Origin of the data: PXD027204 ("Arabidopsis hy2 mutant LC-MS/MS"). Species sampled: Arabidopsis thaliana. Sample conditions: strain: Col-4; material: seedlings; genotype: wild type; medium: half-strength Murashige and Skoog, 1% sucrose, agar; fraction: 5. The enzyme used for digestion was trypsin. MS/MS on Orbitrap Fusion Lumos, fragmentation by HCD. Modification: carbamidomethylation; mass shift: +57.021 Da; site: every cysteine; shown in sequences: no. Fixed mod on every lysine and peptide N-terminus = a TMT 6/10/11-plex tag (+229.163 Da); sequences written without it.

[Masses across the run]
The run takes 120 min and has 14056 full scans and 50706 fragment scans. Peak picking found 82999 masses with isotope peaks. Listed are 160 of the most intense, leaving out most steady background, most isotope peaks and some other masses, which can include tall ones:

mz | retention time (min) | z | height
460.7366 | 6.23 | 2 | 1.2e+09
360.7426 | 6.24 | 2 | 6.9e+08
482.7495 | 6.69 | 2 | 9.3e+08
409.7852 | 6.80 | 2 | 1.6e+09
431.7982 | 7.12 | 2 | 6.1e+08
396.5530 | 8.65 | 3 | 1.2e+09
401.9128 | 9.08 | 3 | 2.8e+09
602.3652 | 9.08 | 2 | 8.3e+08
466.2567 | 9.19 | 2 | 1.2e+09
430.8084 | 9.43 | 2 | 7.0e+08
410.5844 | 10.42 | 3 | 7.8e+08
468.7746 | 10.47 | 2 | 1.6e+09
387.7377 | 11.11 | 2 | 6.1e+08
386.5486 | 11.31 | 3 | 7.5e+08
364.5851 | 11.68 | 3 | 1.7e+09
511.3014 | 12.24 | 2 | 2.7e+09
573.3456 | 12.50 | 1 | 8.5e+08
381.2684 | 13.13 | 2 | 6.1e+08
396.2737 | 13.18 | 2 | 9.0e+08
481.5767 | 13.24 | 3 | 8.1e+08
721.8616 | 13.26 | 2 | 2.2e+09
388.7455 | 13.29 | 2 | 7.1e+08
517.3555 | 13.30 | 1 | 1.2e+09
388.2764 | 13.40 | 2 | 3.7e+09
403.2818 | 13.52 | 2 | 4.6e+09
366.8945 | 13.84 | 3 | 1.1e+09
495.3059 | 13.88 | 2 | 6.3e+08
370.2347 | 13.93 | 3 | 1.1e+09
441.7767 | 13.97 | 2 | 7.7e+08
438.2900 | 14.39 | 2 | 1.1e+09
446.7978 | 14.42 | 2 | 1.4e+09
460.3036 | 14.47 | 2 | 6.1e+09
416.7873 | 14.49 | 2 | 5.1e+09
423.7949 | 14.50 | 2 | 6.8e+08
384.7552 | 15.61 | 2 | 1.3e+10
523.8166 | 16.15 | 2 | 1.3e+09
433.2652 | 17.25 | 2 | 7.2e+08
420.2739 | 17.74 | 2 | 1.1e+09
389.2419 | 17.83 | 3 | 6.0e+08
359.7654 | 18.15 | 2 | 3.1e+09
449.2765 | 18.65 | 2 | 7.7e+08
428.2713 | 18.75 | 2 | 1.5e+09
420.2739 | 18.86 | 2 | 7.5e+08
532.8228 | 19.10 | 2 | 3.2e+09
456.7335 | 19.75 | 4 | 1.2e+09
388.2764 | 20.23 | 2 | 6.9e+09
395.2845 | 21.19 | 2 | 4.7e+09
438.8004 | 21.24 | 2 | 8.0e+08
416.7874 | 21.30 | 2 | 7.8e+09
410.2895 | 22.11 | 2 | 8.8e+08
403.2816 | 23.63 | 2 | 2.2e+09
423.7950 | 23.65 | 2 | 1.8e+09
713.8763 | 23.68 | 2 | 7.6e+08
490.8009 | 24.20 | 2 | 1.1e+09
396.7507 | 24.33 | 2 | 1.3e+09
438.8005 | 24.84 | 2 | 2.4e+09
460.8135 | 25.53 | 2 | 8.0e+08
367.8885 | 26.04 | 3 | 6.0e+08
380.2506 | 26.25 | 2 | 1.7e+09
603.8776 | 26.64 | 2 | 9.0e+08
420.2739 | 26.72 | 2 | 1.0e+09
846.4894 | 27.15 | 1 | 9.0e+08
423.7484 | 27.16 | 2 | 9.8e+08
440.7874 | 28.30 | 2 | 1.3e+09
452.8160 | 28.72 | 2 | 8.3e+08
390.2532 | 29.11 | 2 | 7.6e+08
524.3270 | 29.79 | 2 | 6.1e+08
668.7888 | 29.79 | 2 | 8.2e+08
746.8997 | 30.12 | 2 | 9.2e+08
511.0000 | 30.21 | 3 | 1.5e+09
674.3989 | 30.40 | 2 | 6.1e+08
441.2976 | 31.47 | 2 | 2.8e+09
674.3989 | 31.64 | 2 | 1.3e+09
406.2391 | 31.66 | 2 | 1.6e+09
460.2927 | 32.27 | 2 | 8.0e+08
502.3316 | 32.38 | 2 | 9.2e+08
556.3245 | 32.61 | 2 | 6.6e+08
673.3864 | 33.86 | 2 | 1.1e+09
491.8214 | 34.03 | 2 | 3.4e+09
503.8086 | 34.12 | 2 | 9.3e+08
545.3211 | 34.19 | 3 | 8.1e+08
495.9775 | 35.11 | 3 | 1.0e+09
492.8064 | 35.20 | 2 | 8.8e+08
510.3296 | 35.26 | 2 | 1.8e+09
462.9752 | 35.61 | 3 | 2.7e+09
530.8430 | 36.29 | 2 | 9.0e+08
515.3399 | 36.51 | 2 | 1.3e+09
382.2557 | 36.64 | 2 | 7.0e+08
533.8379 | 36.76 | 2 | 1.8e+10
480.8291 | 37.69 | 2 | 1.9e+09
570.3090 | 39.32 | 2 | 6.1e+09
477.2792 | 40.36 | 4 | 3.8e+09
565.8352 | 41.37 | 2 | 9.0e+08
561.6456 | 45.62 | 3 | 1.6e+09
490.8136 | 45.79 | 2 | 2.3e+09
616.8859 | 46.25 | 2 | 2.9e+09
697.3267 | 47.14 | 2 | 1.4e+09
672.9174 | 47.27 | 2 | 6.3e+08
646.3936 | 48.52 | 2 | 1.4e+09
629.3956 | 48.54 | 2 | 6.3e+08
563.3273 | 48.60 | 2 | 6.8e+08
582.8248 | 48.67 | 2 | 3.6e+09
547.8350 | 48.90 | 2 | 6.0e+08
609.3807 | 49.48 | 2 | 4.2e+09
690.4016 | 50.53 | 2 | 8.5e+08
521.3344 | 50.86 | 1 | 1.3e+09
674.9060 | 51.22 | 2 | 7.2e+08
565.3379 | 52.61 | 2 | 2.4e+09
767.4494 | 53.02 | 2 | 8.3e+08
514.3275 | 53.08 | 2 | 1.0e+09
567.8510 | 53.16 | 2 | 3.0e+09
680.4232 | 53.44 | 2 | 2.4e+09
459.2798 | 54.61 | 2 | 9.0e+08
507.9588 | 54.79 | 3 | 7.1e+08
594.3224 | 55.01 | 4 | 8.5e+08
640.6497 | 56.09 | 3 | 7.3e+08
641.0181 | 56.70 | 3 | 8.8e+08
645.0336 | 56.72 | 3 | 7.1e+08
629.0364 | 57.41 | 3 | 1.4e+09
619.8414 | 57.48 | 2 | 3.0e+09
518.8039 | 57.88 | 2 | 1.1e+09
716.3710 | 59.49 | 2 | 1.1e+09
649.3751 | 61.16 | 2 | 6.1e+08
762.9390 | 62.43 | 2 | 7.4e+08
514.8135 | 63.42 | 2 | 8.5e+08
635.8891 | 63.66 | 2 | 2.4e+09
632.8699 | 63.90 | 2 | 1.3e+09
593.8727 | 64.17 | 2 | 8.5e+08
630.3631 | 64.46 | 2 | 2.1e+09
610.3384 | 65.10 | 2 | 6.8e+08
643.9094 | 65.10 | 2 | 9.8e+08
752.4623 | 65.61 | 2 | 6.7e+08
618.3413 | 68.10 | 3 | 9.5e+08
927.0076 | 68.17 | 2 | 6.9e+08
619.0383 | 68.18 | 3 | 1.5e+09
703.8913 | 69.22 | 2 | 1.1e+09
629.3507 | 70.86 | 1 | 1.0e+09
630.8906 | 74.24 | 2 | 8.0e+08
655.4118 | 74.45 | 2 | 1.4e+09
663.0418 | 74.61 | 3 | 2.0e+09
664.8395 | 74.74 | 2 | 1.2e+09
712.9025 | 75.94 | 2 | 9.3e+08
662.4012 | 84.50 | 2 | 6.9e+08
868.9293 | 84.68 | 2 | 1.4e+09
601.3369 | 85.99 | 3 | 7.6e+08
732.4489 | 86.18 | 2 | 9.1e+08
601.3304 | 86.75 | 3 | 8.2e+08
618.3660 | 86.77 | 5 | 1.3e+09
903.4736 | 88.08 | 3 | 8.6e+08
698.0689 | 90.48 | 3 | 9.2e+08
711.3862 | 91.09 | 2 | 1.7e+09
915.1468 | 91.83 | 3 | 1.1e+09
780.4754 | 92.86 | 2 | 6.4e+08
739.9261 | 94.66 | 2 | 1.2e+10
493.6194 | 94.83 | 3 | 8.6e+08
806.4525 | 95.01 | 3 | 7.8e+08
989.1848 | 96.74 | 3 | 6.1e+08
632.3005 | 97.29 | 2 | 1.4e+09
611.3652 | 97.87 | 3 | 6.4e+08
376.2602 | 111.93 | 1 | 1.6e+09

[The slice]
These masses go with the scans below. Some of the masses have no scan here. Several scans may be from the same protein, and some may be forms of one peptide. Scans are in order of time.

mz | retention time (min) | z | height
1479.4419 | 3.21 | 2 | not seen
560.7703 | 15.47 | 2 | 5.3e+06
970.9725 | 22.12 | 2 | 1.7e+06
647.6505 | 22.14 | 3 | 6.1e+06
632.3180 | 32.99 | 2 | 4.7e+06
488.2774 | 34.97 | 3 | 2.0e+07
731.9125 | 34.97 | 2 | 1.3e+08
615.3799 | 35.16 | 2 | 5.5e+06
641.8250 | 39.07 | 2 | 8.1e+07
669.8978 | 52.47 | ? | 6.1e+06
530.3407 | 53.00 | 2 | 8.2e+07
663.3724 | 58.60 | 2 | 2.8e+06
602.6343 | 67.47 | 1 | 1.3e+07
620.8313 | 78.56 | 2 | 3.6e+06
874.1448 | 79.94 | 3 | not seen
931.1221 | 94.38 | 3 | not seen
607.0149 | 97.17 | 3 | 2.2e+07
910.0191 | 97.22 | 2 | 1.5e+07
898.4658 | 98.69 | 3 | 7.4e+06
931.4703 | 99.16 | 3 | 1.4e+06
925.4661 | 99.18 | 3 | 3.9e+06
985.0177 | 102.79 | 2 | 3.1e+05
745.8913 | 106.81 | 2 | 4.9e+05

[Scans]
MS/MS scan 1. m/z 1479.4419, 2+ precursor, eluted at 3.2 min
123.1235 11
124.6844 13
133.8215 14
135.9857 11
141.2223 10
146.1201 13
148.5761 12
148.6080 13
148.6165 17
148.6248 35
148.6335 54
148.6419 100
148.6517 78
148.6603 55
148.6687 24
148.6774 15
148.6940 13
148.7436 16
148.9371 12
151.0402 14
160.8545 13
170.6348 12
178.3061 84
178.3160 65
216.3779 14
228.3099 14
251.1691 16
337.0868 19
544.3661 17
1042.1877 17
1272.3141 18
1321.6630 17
Proposed peptide: no confident match

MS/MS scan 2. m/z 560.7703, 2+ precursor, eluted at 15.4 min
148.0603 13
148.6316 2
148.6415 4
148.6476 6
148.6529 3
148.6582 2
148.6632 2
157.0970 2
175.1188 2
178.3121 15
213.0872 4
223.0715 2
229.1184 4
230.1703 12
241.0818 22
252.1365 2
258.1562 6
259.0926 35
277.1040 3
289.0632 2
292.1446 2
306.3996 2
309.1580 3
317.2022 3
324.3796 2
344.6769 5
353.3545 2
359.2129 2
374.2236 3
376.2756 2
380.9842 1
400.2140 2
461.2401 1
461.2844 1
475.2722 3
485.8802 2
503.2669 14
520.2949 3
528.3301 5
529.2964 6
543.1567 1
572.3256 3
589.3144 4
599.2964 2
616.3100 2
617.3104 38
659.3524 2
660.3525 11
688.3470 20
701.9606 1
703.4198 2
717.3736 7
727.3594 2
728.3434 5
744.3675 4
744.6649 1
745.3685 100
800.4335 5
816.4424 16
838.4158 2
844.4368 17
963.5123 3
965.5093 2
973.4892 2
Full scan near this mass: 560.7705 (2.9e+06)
Proposed peptide: SGENAGVEE
Match probability: 99%
Not ruled out: -
From: Large ribosomal subunit protein eL29y (RPL29B, Q84WM0)
Assignments:
148.0603,y1
277.1040,y2
317.2022,b1
374.2236,b2
503.2669,b3
617.3104,b4
688.3470,b5
745.3685,b6
844.4368,b7
259.0926,y2-H2O
599.2964,b4-H2O
727.3594,b6-H2O
728.3434,b6-NH3
475.2722,a3
589.3144,a4
660.3525,a5
717.3736,a6
816.4424,a7
157.0970,int(GV)
229.1184,int(VE)
230.1703,whole tag

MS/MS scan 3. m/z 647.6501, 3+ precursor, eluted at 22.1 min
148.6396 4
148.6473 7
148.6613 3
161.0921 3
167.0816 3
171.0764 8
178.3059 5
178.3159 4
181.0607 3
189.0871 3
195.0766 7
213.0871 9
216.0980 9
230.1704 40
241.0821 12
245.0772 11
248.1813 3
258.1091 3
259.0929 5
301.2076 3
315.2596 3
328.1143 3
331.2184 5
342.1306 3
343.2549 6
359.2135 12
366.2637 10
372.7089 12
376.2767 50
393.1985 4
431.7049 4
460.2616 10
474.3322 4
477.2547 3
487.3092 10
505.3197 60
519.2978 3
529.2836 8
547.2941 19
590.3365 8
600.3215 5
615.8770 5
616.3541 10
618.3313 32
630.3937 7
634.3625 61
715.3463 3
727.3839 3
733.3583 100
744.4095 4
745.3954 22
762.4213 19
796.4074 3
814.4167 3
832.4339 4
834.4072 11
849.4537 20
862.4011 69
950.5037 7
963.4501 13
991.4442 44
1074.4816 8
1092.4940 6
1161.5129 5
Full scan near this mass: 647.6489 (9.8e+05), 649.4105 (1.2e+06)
Proposed peptide: ETSADEETSQEEK
Match probability: 99%
Not ruled out: -
From: RRM domain-containing protein (AXX17_At2g31980, A0A178W0G5)
Assignments:
376.2767,y1
505.3197,y2
634.3625,y3
762.4213,y4
849.4537,y5
950.5037,y6
359.2135,b1
460.2616,b2
547.2941,b3
618.3313,b4
733.3583,b5
862.4011,b6
991.4442,b7
1092.4940,b8
487.3092,y2-H2O
616.3541,y3-H2O
744.4095,y4-H2O
745.3954,y4-NH3
372.7089,y4-H2O^2
832.4339,y5-NH3
529.2836,b3-H2O
600.3215,b4-H2O
715.3463,b5-H2O
1074.4816,b8-H2O
1161.5129,b9-H2O
331.2184,a1
519.2978,a3
590.3365,a4
834.4072,a6
963.4501,a7
161.0921,int(TS-CO)
171.0764,int(TS-H2O)
189.0871,int(TS)
216.0980,int(SQ)
241.0821,int(EE-H2O)
245.0772,int(DE)
258.1091,int(QE)
259.0929,int(EE)
230.1704,whole tag

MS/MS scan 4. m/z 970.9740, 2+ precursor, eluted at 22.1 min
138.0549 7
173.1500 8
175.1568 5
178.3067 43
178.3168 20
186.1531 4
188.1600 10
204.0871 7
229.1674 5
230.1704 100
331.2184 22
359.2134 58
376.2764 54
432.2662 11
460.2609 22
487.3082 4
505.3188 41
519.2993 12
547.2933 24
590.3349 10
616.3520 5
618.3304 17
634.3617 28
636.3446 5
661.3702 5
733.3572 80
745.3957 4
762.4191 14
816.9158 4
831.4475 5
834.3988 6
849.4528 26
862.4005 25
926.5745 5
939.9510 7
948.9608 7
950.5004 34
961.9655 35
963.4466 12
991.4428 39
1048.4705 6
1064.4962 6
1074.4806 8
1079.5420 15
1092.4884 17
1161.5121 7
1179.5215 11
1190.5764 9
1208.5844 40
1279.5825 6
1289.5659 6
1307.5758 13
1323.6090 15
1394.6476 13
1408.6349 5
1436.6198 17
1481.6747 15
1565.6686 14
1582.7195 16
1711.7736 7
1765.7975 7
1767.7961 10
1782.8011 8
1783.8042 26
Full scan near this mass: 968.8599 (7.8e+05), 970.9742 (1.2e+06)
The same neutral mass as scan 3, at another charge and at about the same time. Recurring here: that scan's b7, b8, y1, y2, y3, y4, y5 and y6.
Proposed peptide: ETSADEETSQEEK
Match probability: 99%
Not ruled out: -
From: RRM domain-containing protein (AXX17_At2g31980, A0A178W0G5)
Assignments:
376.2764,y1
505.3188,y2
634.3617,y3
762.4191,y4
849.4528,y5
950.5004,y6
1079.5420,y7
1208.5844,y8
1323.6090,y9
1394.6476,y10
1481.6747,y11
1582.7195,y12
359.2134,b1
460.2609,b2
547.2933,b3
618.3304,b4
733.3572,b5
862.4005,b6
991.4428,b7
1092.4884,b8
1179.5215,b9
1307.5758,b10
1436.6198,b11
1565.6686,b12
487.3082,y2-H2O
616.3520,y3-H2O
745.3957,y4-NH3
831.4475,y5-H2O
1190.5764,y8-H2O
1074.4806,b8-H2O
1161.5121,b9-H2O
1289.5659,b10-H2O
331.2184,a1
432.2662,a2
519.2993,a3
590.3349,a4
963.4466,a7
1064.4962,a8
1279.5825,a10
1408.6349,a11
961.9655,precursor-H2O^2
230.1704,whole tag

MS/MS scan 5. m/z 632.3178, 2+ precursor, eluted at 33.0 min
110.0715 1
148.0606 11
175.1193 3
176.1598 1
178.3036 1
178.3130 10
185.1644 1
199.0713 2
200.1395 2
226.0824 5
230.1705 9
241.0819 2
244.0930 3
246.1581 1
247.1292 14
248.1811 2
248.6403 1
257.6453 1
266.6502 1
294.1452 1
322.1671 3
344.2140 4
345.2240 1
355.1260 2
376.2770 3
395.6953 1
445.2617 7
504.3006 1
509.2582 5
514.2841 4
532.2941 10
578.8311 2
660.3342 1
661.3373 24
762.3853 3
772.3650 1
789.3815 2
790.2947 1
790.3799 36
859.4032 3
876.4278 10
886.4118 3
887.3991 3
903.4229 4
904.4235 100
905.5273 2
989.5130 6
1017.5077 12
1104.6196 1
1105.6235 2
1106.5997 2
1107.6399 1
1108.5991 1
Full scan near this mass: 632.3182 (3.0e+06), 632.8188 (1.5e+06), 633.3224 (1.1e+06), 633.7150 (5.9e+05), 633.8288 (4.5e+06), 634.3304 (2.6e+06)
Proposed peptide: NTSEENIVE
Match probability: 99%
Not ruled out: -
From: RRM domain-containing protein (AXX17_At2g31980, A0A178W0G5)
Assignments:
148.0606,y1
247.1292,y2
344.2140,b1
445.2617,b2
532.2941,b3
661.3373,b4
790.3799,b5
904.4235,b6
1017.5077,b7
514.2841,b3-H2O
772.3650,b5-H2O
886.4118,b6-H2O
887.3991,b6-NH3
504.3006,a3
762.3853,a5
876.4278,a6
989.5130,a7
226.0824,int(EN-H2O)
244.0930,int(EN)
230.1705,whole tag

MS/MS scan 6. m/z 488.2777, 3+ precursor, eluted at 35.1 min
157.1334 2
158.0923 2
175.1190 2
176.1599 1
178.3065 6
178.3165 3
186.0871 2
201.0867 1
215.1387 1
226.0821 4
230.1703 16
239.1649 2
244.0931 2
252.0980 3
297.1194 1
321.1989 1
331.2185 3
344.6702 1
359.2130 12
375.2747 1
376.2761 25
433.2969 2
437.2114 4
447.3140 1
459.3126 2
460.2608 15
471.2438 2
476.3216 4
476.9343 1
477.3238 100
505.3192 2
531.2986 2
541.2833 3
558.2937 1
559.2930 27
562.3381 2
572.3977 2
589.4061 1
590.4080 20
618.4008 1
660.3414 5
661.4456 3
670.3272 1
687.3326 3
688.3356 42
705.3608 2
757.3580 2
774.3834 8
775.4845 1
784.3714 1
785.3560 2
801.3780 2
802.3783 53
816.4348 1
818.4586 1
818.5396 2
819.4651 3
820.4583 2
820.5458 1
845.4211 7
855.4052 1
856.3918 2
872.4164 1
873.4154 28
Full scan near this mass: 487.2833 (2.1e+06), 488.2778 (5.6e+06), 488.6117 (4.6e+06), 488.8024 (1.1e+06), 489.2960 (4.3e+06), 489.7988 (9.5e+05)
Proposed peptide: EEAENAITK
Match probability: 99%
Not ruled out: -
From: RRM domain-containing protein (AXX17_At2g31980, A0A178W0G5)
Assignments:
376.2761,y1
477.3238,y2
239.1649,y2^2
590.4080,y3
661.4456,y4
775.4845,y5
359.2130,b1
559.2930,b3
688.3356,b4
802.3783,b5
873.4154,b6
459.3126,y2-H2O
572.3977,y3-H2O
541.2833,b3-H2O
670.3272,b4-H2O
784.3714,b5-H2O
785.3560,b5-NH3
855.4052,b6-H2O
856.3918,b6-NH3
331.2185,a1
460.2608,a2
531.2986,a3
660.3414,a4
774.3834,a5
845.4211,a6
158.0923,int(NA-CO)
186.0871,int(NA)
201.0867,int(EA)
215.1387,int(IT)
226.0821,int(EN-H2O)
244.0931,int(EN)
230.1703,whole tag

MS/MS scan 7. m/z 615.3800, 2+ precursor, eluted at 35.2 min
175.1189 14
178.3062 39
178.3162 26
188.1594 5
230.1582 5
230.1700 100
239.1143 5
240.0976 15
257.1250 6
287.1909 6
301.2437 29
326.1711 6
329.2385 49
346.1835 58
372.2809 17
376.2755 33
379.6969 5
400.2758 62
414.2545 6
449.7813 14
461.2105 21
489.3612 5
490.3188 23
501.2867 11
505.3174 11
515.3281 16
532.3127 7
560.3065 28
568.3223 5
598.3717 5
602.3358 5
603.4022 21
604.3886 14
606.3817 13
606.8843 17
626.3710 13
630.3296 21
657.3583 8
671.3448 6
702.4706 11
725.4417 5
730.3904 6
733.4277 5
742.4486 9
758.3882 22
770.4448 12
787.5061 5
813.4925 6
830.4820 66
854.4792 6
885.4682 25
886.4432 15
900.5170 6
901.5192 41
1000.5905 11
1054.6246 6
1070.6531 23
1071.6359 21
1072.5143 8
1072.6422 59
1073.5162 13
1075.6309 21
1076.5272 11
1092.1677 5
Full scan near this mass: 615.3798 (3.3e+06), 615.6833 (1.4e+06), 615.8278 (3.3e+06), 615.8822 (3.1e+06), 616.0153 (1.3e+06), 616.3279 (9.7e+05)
Proposed peptide: VAPEVEK
Match probability: 99%
Not ruled out: -
From: hypothetical protein (AT9943_LOCUS613, A0A7G2DV64)
Assignments:
376.2755,y1
505.3174,y2
604.3886,y3
733.4277,y4
830.4820,y5
901.5192,y6
329.2385,b1
400.2758,b2
626.3710,b4
725.4417,b5
854.4792,b6
301.2437,a1
372.2809,a2
598.3717,a4
326.1711,int(PEV)
230.1700,whole tag

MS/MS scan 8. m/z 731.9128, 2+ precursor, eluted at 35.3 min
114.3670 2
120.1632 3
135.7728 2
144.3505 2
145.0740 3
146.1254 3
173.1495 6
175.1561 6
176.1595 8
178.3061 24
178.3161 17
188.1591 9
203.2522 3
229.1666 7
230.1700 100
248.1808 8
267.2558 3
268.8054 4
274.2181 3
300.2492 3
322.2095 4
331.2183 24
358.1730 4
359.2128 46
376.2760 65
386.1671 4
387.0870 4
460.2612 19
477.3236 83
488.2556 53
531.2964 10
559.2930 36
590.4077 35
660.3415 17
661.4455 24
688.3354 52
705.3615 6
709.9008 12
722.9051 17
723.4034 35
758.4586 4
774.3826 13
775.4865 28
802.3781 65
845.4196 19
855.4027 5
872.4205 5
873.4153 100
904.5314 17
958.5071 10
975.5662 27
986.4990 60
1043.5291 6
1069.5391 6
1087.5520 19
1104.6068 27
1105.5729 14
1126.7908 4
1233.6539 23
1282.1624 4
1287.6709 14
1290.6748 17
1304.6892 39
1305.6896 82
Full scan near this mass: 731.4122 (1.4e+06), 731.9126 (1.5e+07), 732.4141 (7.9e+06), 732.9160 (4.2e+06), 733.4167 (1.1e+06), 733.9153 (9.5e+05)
Same neutral mass as scan 6, at another charge and at about the same time. The peaks in common include scan 6's b4, b5, b6, y1, y2, y3, y4 and y5.
Proposed peptide: EEAENAITK
Match probability: 99%
Not ruled out: -
From: RRM domain-containing protein (AXX17_At2g31980, A0A178W0G5)
Assignments:
376.2760,y1
477.3236,y2
590.4077,y3
661.4455,y4
775.4865,y5
904.5314,y6
975.5662,y7
1104.6068,y8
359.2128,b1
488.2556,b2
559.2930,b3
688.3354,b4
802.3781,b5
873.4153,b6
986.4990,b7
1087.5520,b8
758.4586,y5-NH3
855.4027,b6-H2O
1069.5391,b8-H2O
331.2183,a1
460.2612,a2
531.2964,a3
660.3415,a4
774.3826,a5
845.4196,a6
958.5071,a7
722.9051,precursor-H2O^2
723.4034,precursor-NH3^2
386.1671,int(AENA)
230.1700,whole tag

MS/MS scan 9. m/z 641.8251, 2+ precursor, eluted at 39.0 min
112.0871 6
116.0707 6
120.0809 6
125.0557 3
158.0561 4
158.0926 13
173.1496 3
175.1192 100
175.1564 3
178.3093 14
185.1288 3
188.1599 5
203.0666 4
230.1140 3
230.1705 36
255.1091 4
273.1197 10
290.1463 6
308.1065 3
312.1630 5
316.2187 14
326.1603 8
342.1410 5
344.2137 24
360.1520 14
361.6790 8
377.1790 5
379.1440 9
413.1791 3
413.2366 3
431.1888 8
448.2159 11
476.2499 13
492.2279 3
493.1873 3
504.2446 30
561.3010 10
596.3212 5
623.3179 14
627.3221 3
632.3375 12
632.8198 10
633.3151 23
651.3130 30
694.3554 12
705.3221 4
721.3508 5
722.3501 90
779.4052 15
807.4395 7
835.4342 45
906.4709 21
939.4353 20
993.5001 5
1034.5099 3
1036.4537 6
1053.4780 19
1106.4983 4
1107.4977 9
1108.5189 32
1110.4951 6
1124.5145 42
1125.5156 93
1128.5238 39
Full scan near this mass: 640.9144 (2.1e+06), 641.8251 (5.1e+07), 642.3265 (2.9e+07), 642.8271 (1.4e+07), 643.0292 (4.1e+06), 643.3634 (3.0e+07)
Proposed peptide: NCFAIASDR
Match probability: 99%
Not ruled out: -
From: Proteasome subunit beta type-3-A (PBC1, Q9XI05) (or a close relative)
Assignments:
175.1192,y1
290.1463,y2
377.1790,y3
448.2159,y4
561.3010,y5
632.3375,y6
779.4052,y7
939.4353,y8
344.2137,b1
504.2446,b2
651.3130,b3
722.3501,b4
835.4342,b5
906.4709,b6
993.5001,b7
158.0926,y1-NH3
273.1197,y2-NH3
360.1520,y3-NH3
431.1888,y4-NH3
705.3221,b4-NH3
316.2187,a1
476.2499,a2
623.3179,a3
694.3554,a4
807.4395,a5
632.8198,precursor-H2O^2
633.3151,precursor-NH3^2
185.1288,int(AI)
203.0666,int(SD)
308.1065,int(CF)
379.1440,int(CFA)
492.2279,int(CFAI)
112.0871,imm R-NH3
120.0809,imm F
230.1705,whole tag

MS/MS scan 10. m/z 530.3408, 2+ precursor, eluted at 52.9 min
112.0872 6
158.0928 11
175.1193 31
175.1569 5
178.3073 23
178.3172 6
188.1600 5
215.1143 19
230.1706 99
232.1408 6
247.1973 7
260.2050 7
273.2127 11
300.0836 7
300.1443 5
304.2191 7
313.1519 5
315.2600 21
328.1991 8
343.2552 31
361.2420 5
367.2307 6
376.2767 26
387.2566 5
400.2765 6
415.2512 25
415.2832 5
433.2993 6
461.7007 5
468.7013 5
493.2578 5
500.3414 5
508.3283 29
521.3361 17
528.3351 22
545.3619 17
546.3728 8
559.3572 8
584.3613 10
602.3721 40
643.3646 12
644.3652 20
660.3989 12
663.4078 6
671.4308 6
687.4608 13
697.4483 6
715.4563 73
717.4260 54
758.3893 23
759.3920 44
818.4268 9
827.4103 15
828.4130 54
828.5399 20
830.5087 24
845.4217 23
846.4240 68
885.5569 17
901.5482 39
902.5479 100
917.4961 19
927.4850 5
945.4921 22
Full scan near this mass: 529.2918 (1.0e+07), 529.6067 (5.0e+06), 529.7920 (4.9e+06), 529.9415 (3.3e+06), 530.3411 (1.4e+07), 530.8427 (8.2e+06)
Proposed peptide: IGTTLIGR
Match probability: 99%
Not ruled out: -
From: Myrosinase 4 (TGG4, Q8GRX1) (or a close relative)
Assignments:
175.1193,y1
232.1408,y2
559.3572,y5
660.3989,y6
717.4260,y7
343.2552,b1
400.2765,b2
602.3721,b4
715.4563,b5
828.5399,b6
885.5569,b7
158.0928,y1-NH3
215.1143,y2-NH3
328.1991,y3-NH3
584.3613,b4-H2O
697.4483,b5-H2O
315.2600,a1
687.4608,a5
521.3361,precursor-H2O^2
112.0872,imm R-NH3
230.1706,whole tag

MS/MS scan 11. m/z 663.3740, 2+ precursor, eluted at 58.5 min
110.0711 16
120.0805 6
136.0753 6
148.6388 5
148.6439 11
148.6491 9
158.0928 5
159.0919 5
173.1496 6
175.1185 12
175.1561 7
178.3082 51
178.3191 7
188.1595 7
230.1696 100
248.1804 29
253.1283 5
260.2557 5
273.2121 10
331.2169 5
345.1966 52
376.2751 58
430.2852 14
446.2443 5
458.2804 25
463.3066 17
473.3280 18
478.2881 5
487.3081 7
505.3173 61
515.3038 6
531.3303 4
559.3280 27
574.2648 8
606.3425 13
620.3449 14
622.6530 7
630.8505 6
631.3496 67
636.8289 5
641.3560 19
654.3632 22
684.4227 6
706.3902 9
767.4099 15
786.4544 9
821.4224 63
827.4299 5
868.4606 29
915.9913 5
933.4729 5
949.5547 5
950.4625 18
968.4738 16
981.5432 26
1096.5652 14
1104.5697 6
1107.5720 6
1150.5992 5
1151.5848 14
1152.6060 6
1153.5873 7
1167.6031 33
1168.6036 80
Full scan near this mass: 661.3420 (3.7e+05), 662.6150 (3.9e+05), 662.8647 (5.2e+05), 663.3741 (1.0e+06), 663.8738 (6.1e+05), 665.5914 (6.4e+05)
Proposed peptide: DLTFDEK
Match probability: 99%
Not ruled out: -
From: Transcription factor GTE3, chloroplastic (GTE3, Q9S7T1)
Assignments:
376.2751,y1
505.3173,y2
620.3449,y3
767.4099,y4
868.4606,y5
981.5432,y6
345.1966,b1
458.2804,b2
559.3280,b3
706.3902,b4
821.4224,b5
950.4625,b6
487.3081,y2-H2O
430.2852,a2
531.3303,a3
654.3632,precursor-H2O^2
120.0805,imm F
230.1696,whole tag

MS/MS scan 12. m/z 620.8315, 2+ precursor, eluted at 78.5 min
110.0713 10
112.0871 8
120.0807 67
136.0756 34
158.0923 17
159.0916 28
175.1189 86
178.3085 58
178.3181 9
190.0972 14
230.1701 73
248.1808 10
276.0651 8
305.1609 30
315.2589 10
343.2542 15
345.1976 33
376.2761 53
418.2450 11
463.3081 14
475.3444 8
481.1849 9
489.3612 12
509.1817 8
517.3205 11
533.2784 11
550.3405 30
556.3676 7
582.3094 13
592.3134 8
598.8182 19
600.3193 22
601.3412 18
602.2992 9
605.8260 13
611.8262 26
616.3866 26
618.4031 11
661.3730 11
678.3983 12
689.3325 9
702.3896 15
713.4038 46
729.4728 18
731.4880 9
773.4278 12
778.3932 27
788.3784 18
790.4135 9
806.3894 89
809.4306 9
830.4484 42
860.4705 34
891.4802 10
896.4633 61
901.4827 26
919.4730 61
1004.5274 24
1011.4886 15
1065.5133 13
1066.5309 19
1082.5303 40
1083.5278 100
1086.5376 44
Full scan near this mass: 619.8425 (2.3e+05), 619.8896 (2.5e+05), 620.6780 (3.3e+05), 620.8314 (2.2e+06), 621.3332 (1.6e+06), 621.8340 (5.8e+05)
Proposed peptide: DSTSWLFR
Match probability: 99%
Not ruled out: -
From: hypothetical protein (AT9943_LOCUS4921, A0A7G2E3G5) (or a close relative)
Assignments:
175.1189,y1
809.4306,y6
896.4633,y7
345.1976,b1
533.2784,b3
806.3894,b5
919.4730,b6
158.0923,y1-NH3
305.1609,y2-NH3
418.2450,y3-NH3
602.2992,b4-H2O
788.3784,b5-H2O
778.3932,a5
891.4802,a6
611.8262,precursor-H2O^2
112.0871,imm R-NH3
120.0807,imm F
159.0916,imm W
230.1701,whole tag
Probably co-isolated: DPGTIFVAGATGQAGIR (3+), giving b4 600.3193, y6 601.3412, y7 702.3896, b5 713.4038, y8 773.4278, y9 830.4484, b6 860.4705, y10 901.4827

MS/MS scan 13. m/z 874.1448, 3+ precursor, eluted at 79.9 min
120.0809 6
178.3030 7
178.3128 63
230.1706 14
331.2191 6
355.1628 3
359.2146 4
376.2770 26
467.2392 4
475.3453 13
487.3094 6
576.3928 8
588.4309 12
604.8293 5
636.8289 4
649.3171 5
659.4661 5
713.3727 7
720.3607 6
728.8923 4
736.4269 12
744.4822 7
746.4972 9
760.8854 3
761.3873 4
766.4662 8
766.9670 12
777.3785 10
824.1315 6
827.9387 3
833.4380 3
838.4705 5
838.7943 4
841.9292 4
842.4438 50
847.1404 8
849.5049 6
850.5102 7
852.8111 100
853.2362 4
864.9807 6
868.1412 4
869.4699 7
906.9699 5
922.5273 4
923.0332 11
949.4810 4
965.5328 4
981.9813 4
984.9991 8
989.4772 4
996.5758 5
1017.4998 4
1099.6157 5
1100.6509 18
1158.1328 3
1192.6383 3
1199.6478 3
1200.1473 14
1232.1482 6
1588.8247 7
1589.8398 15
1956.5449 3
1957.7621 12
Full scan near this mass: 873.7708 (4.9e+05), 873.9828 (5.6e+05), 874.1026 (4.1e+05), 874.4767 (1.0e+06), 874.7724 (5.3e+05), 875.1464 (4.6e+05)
Proposed peptide: EM[Oxidation]VGDRLPEFTPEQSALVK
Match probability: 99%
Not ruled out: -
From: Myrosinase 4 (TGG4, Q8GRX1)
Assignments:
376.2770,y1
475.3453,y2
588.4309,y3
659.4661,y4
746.4972,y5
1100.6509,y8
922.5273,y14^2
359.2146,b1
467.2392,b6^2
636.8289,b9^2
760.8854,b11^2
713.3727,b5-CH4SO
869.4699,b6-CH4SO
331.2191,a1
852.8111,precursor-CH4SO^3
868.1412,precursor-H2O^3
355.1628,int(PEQ)
120.0809,imm F
230.1706,whole tag
761.3873,b11^2+i

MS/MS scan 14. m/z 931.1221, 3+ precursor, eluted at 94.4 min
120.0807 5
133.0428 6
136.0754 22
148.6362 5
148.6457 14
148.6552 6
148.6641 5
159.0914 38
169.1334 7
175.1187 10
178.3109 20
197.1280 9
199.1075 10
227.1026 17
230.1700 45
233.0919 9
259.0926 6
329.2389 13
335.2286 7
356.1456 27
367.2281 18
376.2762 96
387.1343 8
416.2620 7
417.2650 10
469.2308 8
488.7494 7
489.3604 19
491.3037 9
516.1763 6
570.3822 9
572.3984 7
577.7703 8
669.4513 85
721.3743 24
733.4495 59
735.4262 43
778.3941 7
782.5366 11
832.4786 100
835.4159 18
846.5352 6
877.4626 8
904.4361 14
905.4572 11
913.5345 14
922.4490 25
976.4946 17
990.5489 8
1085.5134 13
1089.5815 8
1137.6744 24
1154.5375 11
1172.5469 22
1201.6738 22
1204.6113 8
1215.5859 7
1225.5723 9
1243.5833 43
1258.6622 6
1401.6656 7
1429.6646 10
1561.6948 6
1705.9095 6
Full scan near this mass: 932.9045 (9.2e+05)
Proposed peptide: VYGGDGGSYSAWCPEELPM[Oxidation]LK selected as M+1
Match probability: 95%
Not ruled out: -
From: hypothetical protein (AT9943_LOCUS613, A0A7G2DV64)
Assignments:
376.2762,y1
489.3604,y2
733.4495,y4
367.2281,y4^2
846.5352,y5
1201.6738,y8
329.2389,b1
721.3743,b5
778.3941,b6
835.4159,b7
922.4490,b8
1085.5134,b9
1172.5469,b10
1243.5833,b11
1429.6646,b12
572.3984,y3-CH4SO
669.4513,y4-CH4SO
335.2286,y4-CH4SO^2
782.5366,y5-CH4SO
1137.6744,y8-CH4SO
904.4361,b8-H2O
1154.5375,b10-H2O
1225.5723,b11-H2O
1215.5859,a11
1401.6656,a12
199.1075,int(PE-CO)
227.1026,int(PE)
259.0926,int(EE)
356.1456,int(PEE)
387.1343,int(CPE)
469.2308,int(PEEL)
516.1763,int(CPEE)
133.0428,imm C(cam)
136.0754,imm Y
159.0914,imm W
230.1700,whole tag

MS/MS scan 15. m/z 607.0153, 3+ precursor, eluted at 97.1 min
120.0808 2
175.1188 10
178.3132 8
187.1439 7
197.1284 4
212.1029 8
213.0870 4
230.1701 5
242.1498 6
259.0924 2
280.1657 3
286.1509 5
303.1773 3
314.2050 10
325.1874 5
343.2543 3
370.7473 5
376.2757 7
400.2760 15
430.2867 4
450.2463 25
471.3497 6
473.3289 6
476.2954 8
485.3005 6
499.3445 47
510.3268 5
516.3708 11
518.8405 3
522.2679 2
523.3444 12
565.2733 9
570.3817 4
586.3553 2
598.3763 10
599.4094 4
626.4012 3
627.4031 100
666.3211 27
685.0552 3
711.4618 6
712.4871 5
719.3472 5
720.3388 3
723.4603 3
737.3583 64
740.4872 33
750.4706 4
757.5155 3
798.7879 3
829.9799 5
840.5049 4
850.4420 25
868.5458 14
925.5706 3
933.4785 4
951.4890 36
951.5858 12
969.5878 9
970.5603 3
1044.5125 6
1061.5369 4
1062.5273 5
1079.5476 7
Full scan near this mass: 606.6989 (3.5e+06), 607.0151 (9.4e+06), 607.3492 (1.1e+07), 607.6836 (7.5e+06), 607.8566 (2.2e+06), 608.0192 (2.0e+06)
Proposed peptide: LGVQLQTIATDFQR
Match probability: 99%
Not ruled out: -
From: Proteasome subunit beta type-3-A (PBC1, Q9XI05) (or a close relative)
Assignments:
175.1188,y1
303.1773,y2
450.2463,y3
565.2733,y4
666.3211,y5
737.3583,y6
850.4420,y7
951.4890,y8
1079.5476,y9
343.2543,b1
400.2760,b2
499.3445,b3
627.4031,b4
740.4872,b5
868.5458,b6
969.5878,b7
286.1509,y2-NH3
719.3472,y6-H2O
933.4785,y8-H2O
1061.5369,y9-H2O
1062.5273,y9-NH3
723.4603,b5-NH3
951.5858,b7-H2O
471.3497,a3
599.4094,a4
712.4871,a5
242.1498,int(QL)
120.0808,imm F
230.1701,whole tag

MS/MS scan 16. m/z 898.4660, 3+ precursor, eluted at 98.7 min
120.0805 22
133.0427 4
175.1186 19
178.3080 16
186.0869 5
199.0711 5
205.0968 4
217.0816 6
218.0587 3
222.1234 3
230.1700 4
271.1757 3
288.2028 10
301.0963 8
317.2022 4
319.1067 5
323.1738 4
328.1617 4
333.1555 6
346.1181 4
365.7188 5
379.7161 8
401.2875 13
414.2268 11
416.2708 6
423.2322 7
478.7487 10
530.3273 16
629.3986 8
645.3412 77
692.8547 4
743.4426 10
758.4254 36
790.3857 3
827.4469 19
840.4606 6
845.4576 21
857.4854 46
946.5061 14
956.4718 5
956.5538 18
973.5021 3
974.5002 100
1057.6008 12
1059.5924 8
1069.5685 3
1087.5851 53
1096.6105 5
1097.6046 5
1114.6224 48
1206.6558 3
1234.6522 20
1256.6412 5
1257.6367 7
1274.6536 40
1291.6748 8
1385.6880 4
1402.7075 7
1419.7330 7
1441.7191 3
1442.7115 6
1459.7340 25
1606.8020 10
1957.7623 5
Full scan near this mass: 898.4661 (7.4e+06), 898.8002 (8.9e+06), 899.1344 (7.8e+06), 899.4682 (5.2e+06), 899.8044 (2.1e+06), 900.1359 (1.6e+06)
Proposed peptide: SVNDISELFGQCGTVNNVEIIR
Match probability: 99%
Not ruled out: -
From: RRM domain-containing protein (AXX17_At2g31980, A0A178W0G5)
Assignments:
175.1186,y1
288.2028,y2
401.2875,y3
530.3273,y4
629.3986,y5
743.4426,y6
857.4854,y7
956.5538,y8
1057.6008,y9
1114.6224,y10
1274.6536,y11
1402.7075,y12
1459.7340,y13
1606.8020,y14
317.2022,b1
416.2708,b2
645.3412,b4
758.4254,b5
845.4576,b6
974.5002,b7
1087.5851,b8
1234.6522,b9
1291.6748,b10
1419.7330,b11
271.1757,y2-NH3
840.4606,y7-NH3
1096.6105,y10-H2O
1097.6046,y10-NH3
1256.6412,y11-H2O
1257.6367,y11-NH3
1385.6880,y12-NH3
692.8547,y12-H2O^2
1441.7191,y13-H2O
1442.7115,y13-NH3
827.4469,b6-H2O
1069.5685,b8-H2O
946.5061,a7
1059.5924,a8
1206.6558,a9
186.0869,int(GQ)
199.0711,int(SE-H2O)
205.0968,int(FG)
217.0816,int(SE)
218.0587,int(CG)
301.0963,int(CGT-H2O)
319.1067,int(CGT)
328.1617,int(VNN)
333.1555,int(FGQ)
346.1181,int(GQC)
120.0805,imm F
133.0427,imm C(cam)
230.1700,whole tag

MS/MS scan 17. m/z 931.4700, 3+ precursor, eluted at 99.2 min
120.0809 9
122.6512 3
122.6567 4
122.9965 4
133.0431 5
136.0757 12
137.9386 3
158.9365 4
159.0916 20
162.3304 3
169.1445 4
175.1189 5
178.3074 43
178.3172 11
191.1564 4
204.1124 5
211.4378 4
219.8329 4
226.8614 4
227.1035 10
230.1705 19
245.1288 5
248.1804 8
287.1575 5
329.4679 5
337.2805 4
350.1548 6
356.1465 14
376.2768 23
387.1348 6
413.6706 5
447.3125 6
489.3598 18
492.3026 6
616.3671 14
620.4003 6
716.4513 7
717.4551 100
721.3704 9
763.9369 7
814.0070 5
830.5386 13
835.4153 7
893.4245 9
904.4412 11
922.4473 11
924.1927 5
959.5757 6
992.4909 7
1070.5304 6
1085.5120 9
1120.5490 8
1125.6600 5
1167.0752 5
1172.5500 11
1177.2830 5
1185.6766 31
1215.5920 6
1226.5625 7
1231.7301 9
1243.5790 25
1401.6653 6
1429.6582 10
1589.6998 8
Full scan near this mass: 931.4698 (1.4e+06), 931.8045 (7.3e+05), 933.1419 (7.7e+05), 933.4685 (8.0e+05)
Proposed peptide: VYGGDGGSYSAW[Oxidation]CPEELPMLK selected as M+2
Match probability: 85%
Not ruled out: another sequence or form, probability 15%
From: hypothetical protein (AT9943_LOCUS613, A0A7G2DV64)
Assignments:
376.2768,y1
489.3598,y2
620.4003,y3
717.4551,y4
830.5386,y5
959.5757,y6
1185.6766,y8
492.3026,b2
721.3704,b5
835.4153,b7
922.4473,b8
1085.5120,b9
1172.5500,b10
1243.5790,b11
904.4412,b8-H2O
1215.5920,a11
227.1035,int(PE)
356.1465,int(PEE)
387.1348,int(CPE)
133.0431,imm C(cam)
136.0757,imm Y
159.0916,imm W
230.1705,whole tag

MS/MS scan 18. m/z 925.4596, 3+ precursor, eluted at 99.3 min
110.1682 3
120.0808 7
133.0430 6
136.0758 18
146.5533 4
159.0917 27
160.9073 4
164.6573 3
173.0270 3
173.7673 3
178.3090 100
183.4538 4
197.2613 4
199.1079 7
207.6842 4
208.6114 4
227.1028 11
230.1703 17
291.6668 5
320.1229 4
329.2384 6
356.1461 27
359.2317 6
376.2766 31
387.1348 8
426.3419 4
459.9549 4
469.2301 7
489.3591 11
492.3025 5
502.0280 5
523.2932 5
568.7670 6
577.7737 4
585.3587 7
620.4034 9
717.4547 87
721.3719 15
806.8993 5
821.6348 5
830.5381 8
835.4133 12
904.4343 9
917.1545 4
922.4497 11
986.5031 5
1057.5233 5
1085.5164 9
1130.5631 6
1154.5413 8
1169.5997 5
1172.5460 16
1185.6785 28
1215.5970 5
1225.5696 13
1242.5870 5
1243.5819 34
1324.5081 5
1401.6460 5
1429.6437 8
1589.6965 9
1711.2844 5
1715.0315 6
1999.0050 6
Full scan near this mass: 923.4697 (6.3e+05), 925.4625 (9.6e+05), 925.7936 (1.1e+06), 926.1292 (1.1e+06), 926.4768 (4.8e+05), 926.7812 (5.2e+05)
Proposed peptide: VYGGDGGSYSAWCPEELPMLK
Match probability: 99%
Not ruled out: -
From: hypothetical protein (AT9943_LOCUS613, A0A7G2DV64)
Assignments:
376.2766,y1
489.3591,y2
620.4034,y3
717.4547,y4
359.2317,y4^2
830.5381,y5
1185.6785,y8
329.2384,b1
492.3025,b2
721.3719,b5
835.4133,b7
922.4497,b8
1085.5164,b9
1172.5460,b10
1243.5819,b11
1429.6437,b12
1589.6965,b13
904.4343,b8-H2O
1154.5413,b10-H2O
1225.5696,b11-H2O
1057.5233,a9
199.1079,int(PE-CO)
227.1028,int(PE)
356.1461,int(PEE)
387.1348,int(CPE)
469.2301,int(PEEL)
133.0430,imm C(cam)
136.0758,imm Y
159.0917,imm W
230.1703,whole tag
Probably co-isolated: NAGLPSADDVFSQISGPPEFLNNR (3+), giving b4 585.3587, y8 986.5031, y10 1130.5631, b10 1169.5997

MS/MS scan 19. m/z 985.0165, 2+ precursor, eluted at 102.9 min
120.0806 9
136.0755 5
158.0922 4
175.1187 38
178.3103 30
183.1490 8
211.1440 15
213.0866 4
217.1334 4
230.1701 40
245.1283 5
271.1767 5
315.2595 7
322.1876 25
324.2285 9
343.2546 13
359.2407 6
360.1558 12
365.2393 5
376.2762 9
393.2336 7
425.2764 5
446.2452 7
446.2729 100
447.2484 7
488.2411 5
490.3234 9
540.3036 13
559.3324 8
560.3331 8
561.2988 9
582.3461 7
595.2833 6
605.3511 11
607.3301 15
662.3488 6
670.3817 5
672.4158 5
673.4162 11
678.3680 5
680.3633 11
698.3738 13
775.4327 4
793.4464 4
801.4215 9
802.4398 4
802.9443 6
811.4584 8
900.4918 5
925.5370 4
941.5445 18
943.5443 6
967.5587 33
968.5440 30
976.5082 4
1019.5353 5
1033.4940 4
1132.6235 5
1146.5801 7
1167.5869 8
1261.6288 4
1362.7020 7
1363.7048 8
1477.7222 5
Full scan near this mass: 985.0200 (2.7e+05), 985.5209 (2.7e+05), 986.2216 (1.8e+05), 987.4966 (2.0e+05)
Proposed peptide: YVDALNNLIEGTDFR
Match probability: 99%
Not ruled out: -
From: Protein kinase domain-containing protein (At5g57610, A0A178UE09)
Assignments:
175.1187,y1
322.1876,y2
595.2833,y5
1362.7020,y12
1477.7222,y13
393.2336,b1
607.3301,b3
678.3680,b4
1019.5353,b7
1132.6235,b8
158.0922,y1-NH3
365.2393,a1
976.5082,precursor-NH3^2
120.0806,imm F
136.0755,imm Y
230.1701,whole tag
1363.7048,y12+i

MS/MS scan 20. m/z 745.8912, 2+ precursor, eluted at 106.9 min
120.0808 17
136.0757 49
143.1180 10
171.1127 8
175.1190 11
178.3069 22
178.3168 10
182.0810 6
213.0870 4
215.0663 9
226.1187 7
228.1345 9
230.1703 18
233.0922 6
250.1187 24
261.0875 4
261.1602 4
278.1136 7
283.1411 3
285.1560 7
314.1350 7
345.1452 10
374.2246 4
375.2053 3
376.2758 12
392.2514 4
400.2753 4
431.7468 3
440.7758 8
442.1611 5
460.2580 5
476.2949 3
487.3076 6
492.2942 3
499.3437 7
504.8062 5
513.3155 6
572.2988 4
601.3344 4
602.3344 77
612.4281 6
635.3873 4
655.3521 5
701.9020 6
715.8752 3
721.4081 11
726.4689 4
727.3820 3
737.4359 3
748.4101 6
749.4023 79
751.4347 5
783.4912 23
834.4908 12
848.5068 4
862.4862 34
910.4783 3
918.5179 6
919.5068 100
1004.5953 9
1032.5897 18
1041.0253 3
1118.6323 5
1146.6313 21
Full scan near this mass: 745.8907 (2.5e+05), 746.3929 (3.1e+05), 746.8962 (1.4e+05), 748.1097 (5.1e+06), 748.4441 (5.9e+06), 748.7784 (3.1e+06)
Proposed peptide: GSLDFLGLNYY
Match probability: 99%
Not ruled out: -
From: Myrosinase 4 (TGG4, Q8GRX1) (or a close relative)
Assignments:
182.0810,y1
345.1452,y2
374.2246,b2
487.3076,b3
602.3344,b4
749.4023,b5
862.4862,b6
919.5068,b7
1032.5897,b8
1146.6313,b9
442.1611,y3-NH3
721.4081,a5
834.4908,a6
1004.5953,a8
1118.6323,a9
143.1180,int(LG-CO)
171.1127,int(LG)
228.1345,int(LN)
250.1187,int(NY-CO)
261.1602,int(FL)
278.1136,int(NY)
285.1560,int(GLN)
120.0808,imm F
136.0757,imm Y
230.1703,whole tag

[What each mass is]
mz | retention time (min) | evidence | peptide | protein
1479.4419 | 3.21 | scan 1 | unknown | -
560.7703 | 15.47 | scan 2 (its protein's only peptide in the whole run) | SGENAGVEE | RPL29B (rests on one peptide)
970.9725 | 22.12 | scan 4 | ETSADEETSQEEK | RRM domain-containing protein (A0A178W0G5)
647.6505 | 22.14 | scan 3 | ETSADEETSQEEK | RRM domain-containing protein (A0A178W0G5)
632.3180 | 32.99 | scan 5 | NTSEENIVE | RRM domain-containing protein (A0A178W0G5)
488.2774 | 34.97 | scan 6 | EEAENAITK | RRM domain-containing protein (A0A178W0G5)
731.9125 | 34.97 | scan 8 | EEAENAITK | RRM domain-containing protein (A0A178W0G5)
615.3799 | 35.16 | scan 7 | VAPEVEK | hypothetical protein (A0A7G2DV64)
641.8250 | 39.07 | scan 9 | NCFAIASDR | PBC1 (or a close relative)
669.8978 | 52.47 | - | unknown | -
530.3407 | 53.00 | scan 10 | IGTTLIGR | TGG4 (or a close relative)
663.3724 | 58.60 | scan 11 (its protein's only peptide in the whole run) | DLTFDEK | GTE3 (rests on one peptide)
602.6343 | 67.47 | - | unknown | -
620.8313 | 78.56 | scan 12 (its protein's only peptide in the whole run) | DSTSWLFR | hypothetical protein (A0A7G2E3G5) (or a close relative) (rests on one peptide)
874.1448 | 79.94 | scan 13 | EM[Oxidation]VGDRLPEFTPEQSALVK | TGG4
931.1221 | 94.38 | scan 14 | VYGGDGGSYSAWCPEELPM[Oxidation]LK selected as M+1 | hypothetical protein (A0A7G2DV64)
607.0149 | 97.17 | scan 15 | LGVQLQTIATDFQR | PBC1 (or a close relative)
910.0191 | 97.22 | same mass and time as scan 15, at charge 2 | LGVQLQTIATDFQR | PBC1 (or a close relative)
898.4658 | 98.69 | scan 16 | SVNDISELFGQCGTVNNVEIIR | RRM domain-containing protein (A0A178W0G5)
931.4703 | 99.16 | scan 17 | VYGGDGGSYSAW[Oxidation]CPEELPMLK selected as M+2 | hypothetical protein (A0A7G2DV64)
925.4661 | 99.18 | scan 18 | VYGGDGGSYSAWCPEELPMLK | hypothetical protein (A0A7G2DV64)
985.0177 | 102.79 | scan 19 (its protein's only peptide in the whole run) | YVDALNNLIEGTDFR | Protein kinase domain-containing protein (A0A178UE09) (rests on one peptide)
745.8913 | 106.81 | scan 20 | GSLDFLGLNYY | TGG4 (or a close relative)

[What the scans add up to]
- Scans 3, 4, 5, 6, 8 and 16: 4 peptides of RRM domain-containing protein (AXX17_At2g31980, A0A178W0G5). These scans cover residues 72-84, 107-128, 247-255 and 300-308 of its 308 residues.
- Scans 7, 14, 17 and 18: 2 peptides of hypothetical protein (AT9943_LOCUS613, A0A7G2DV64). These scans cover residues 13-33 and 333-339 of its 703 residues.
- Scans 9 and 15: 2 peptides of Proteasome subunit beta type-3-A (PBC1, Q9XI05). These scans cover residues 18-26 and 28-41 of its 204 residues. Each could also come from a close relative.
- Scans 10, 13 and 20: 3 peptides of Myrosinase 4 (TGG4, Q8GRX1). These scans cover residues 273-280 and 322-351 of its 511 residues. 2 of the peptides could also come from a close relative.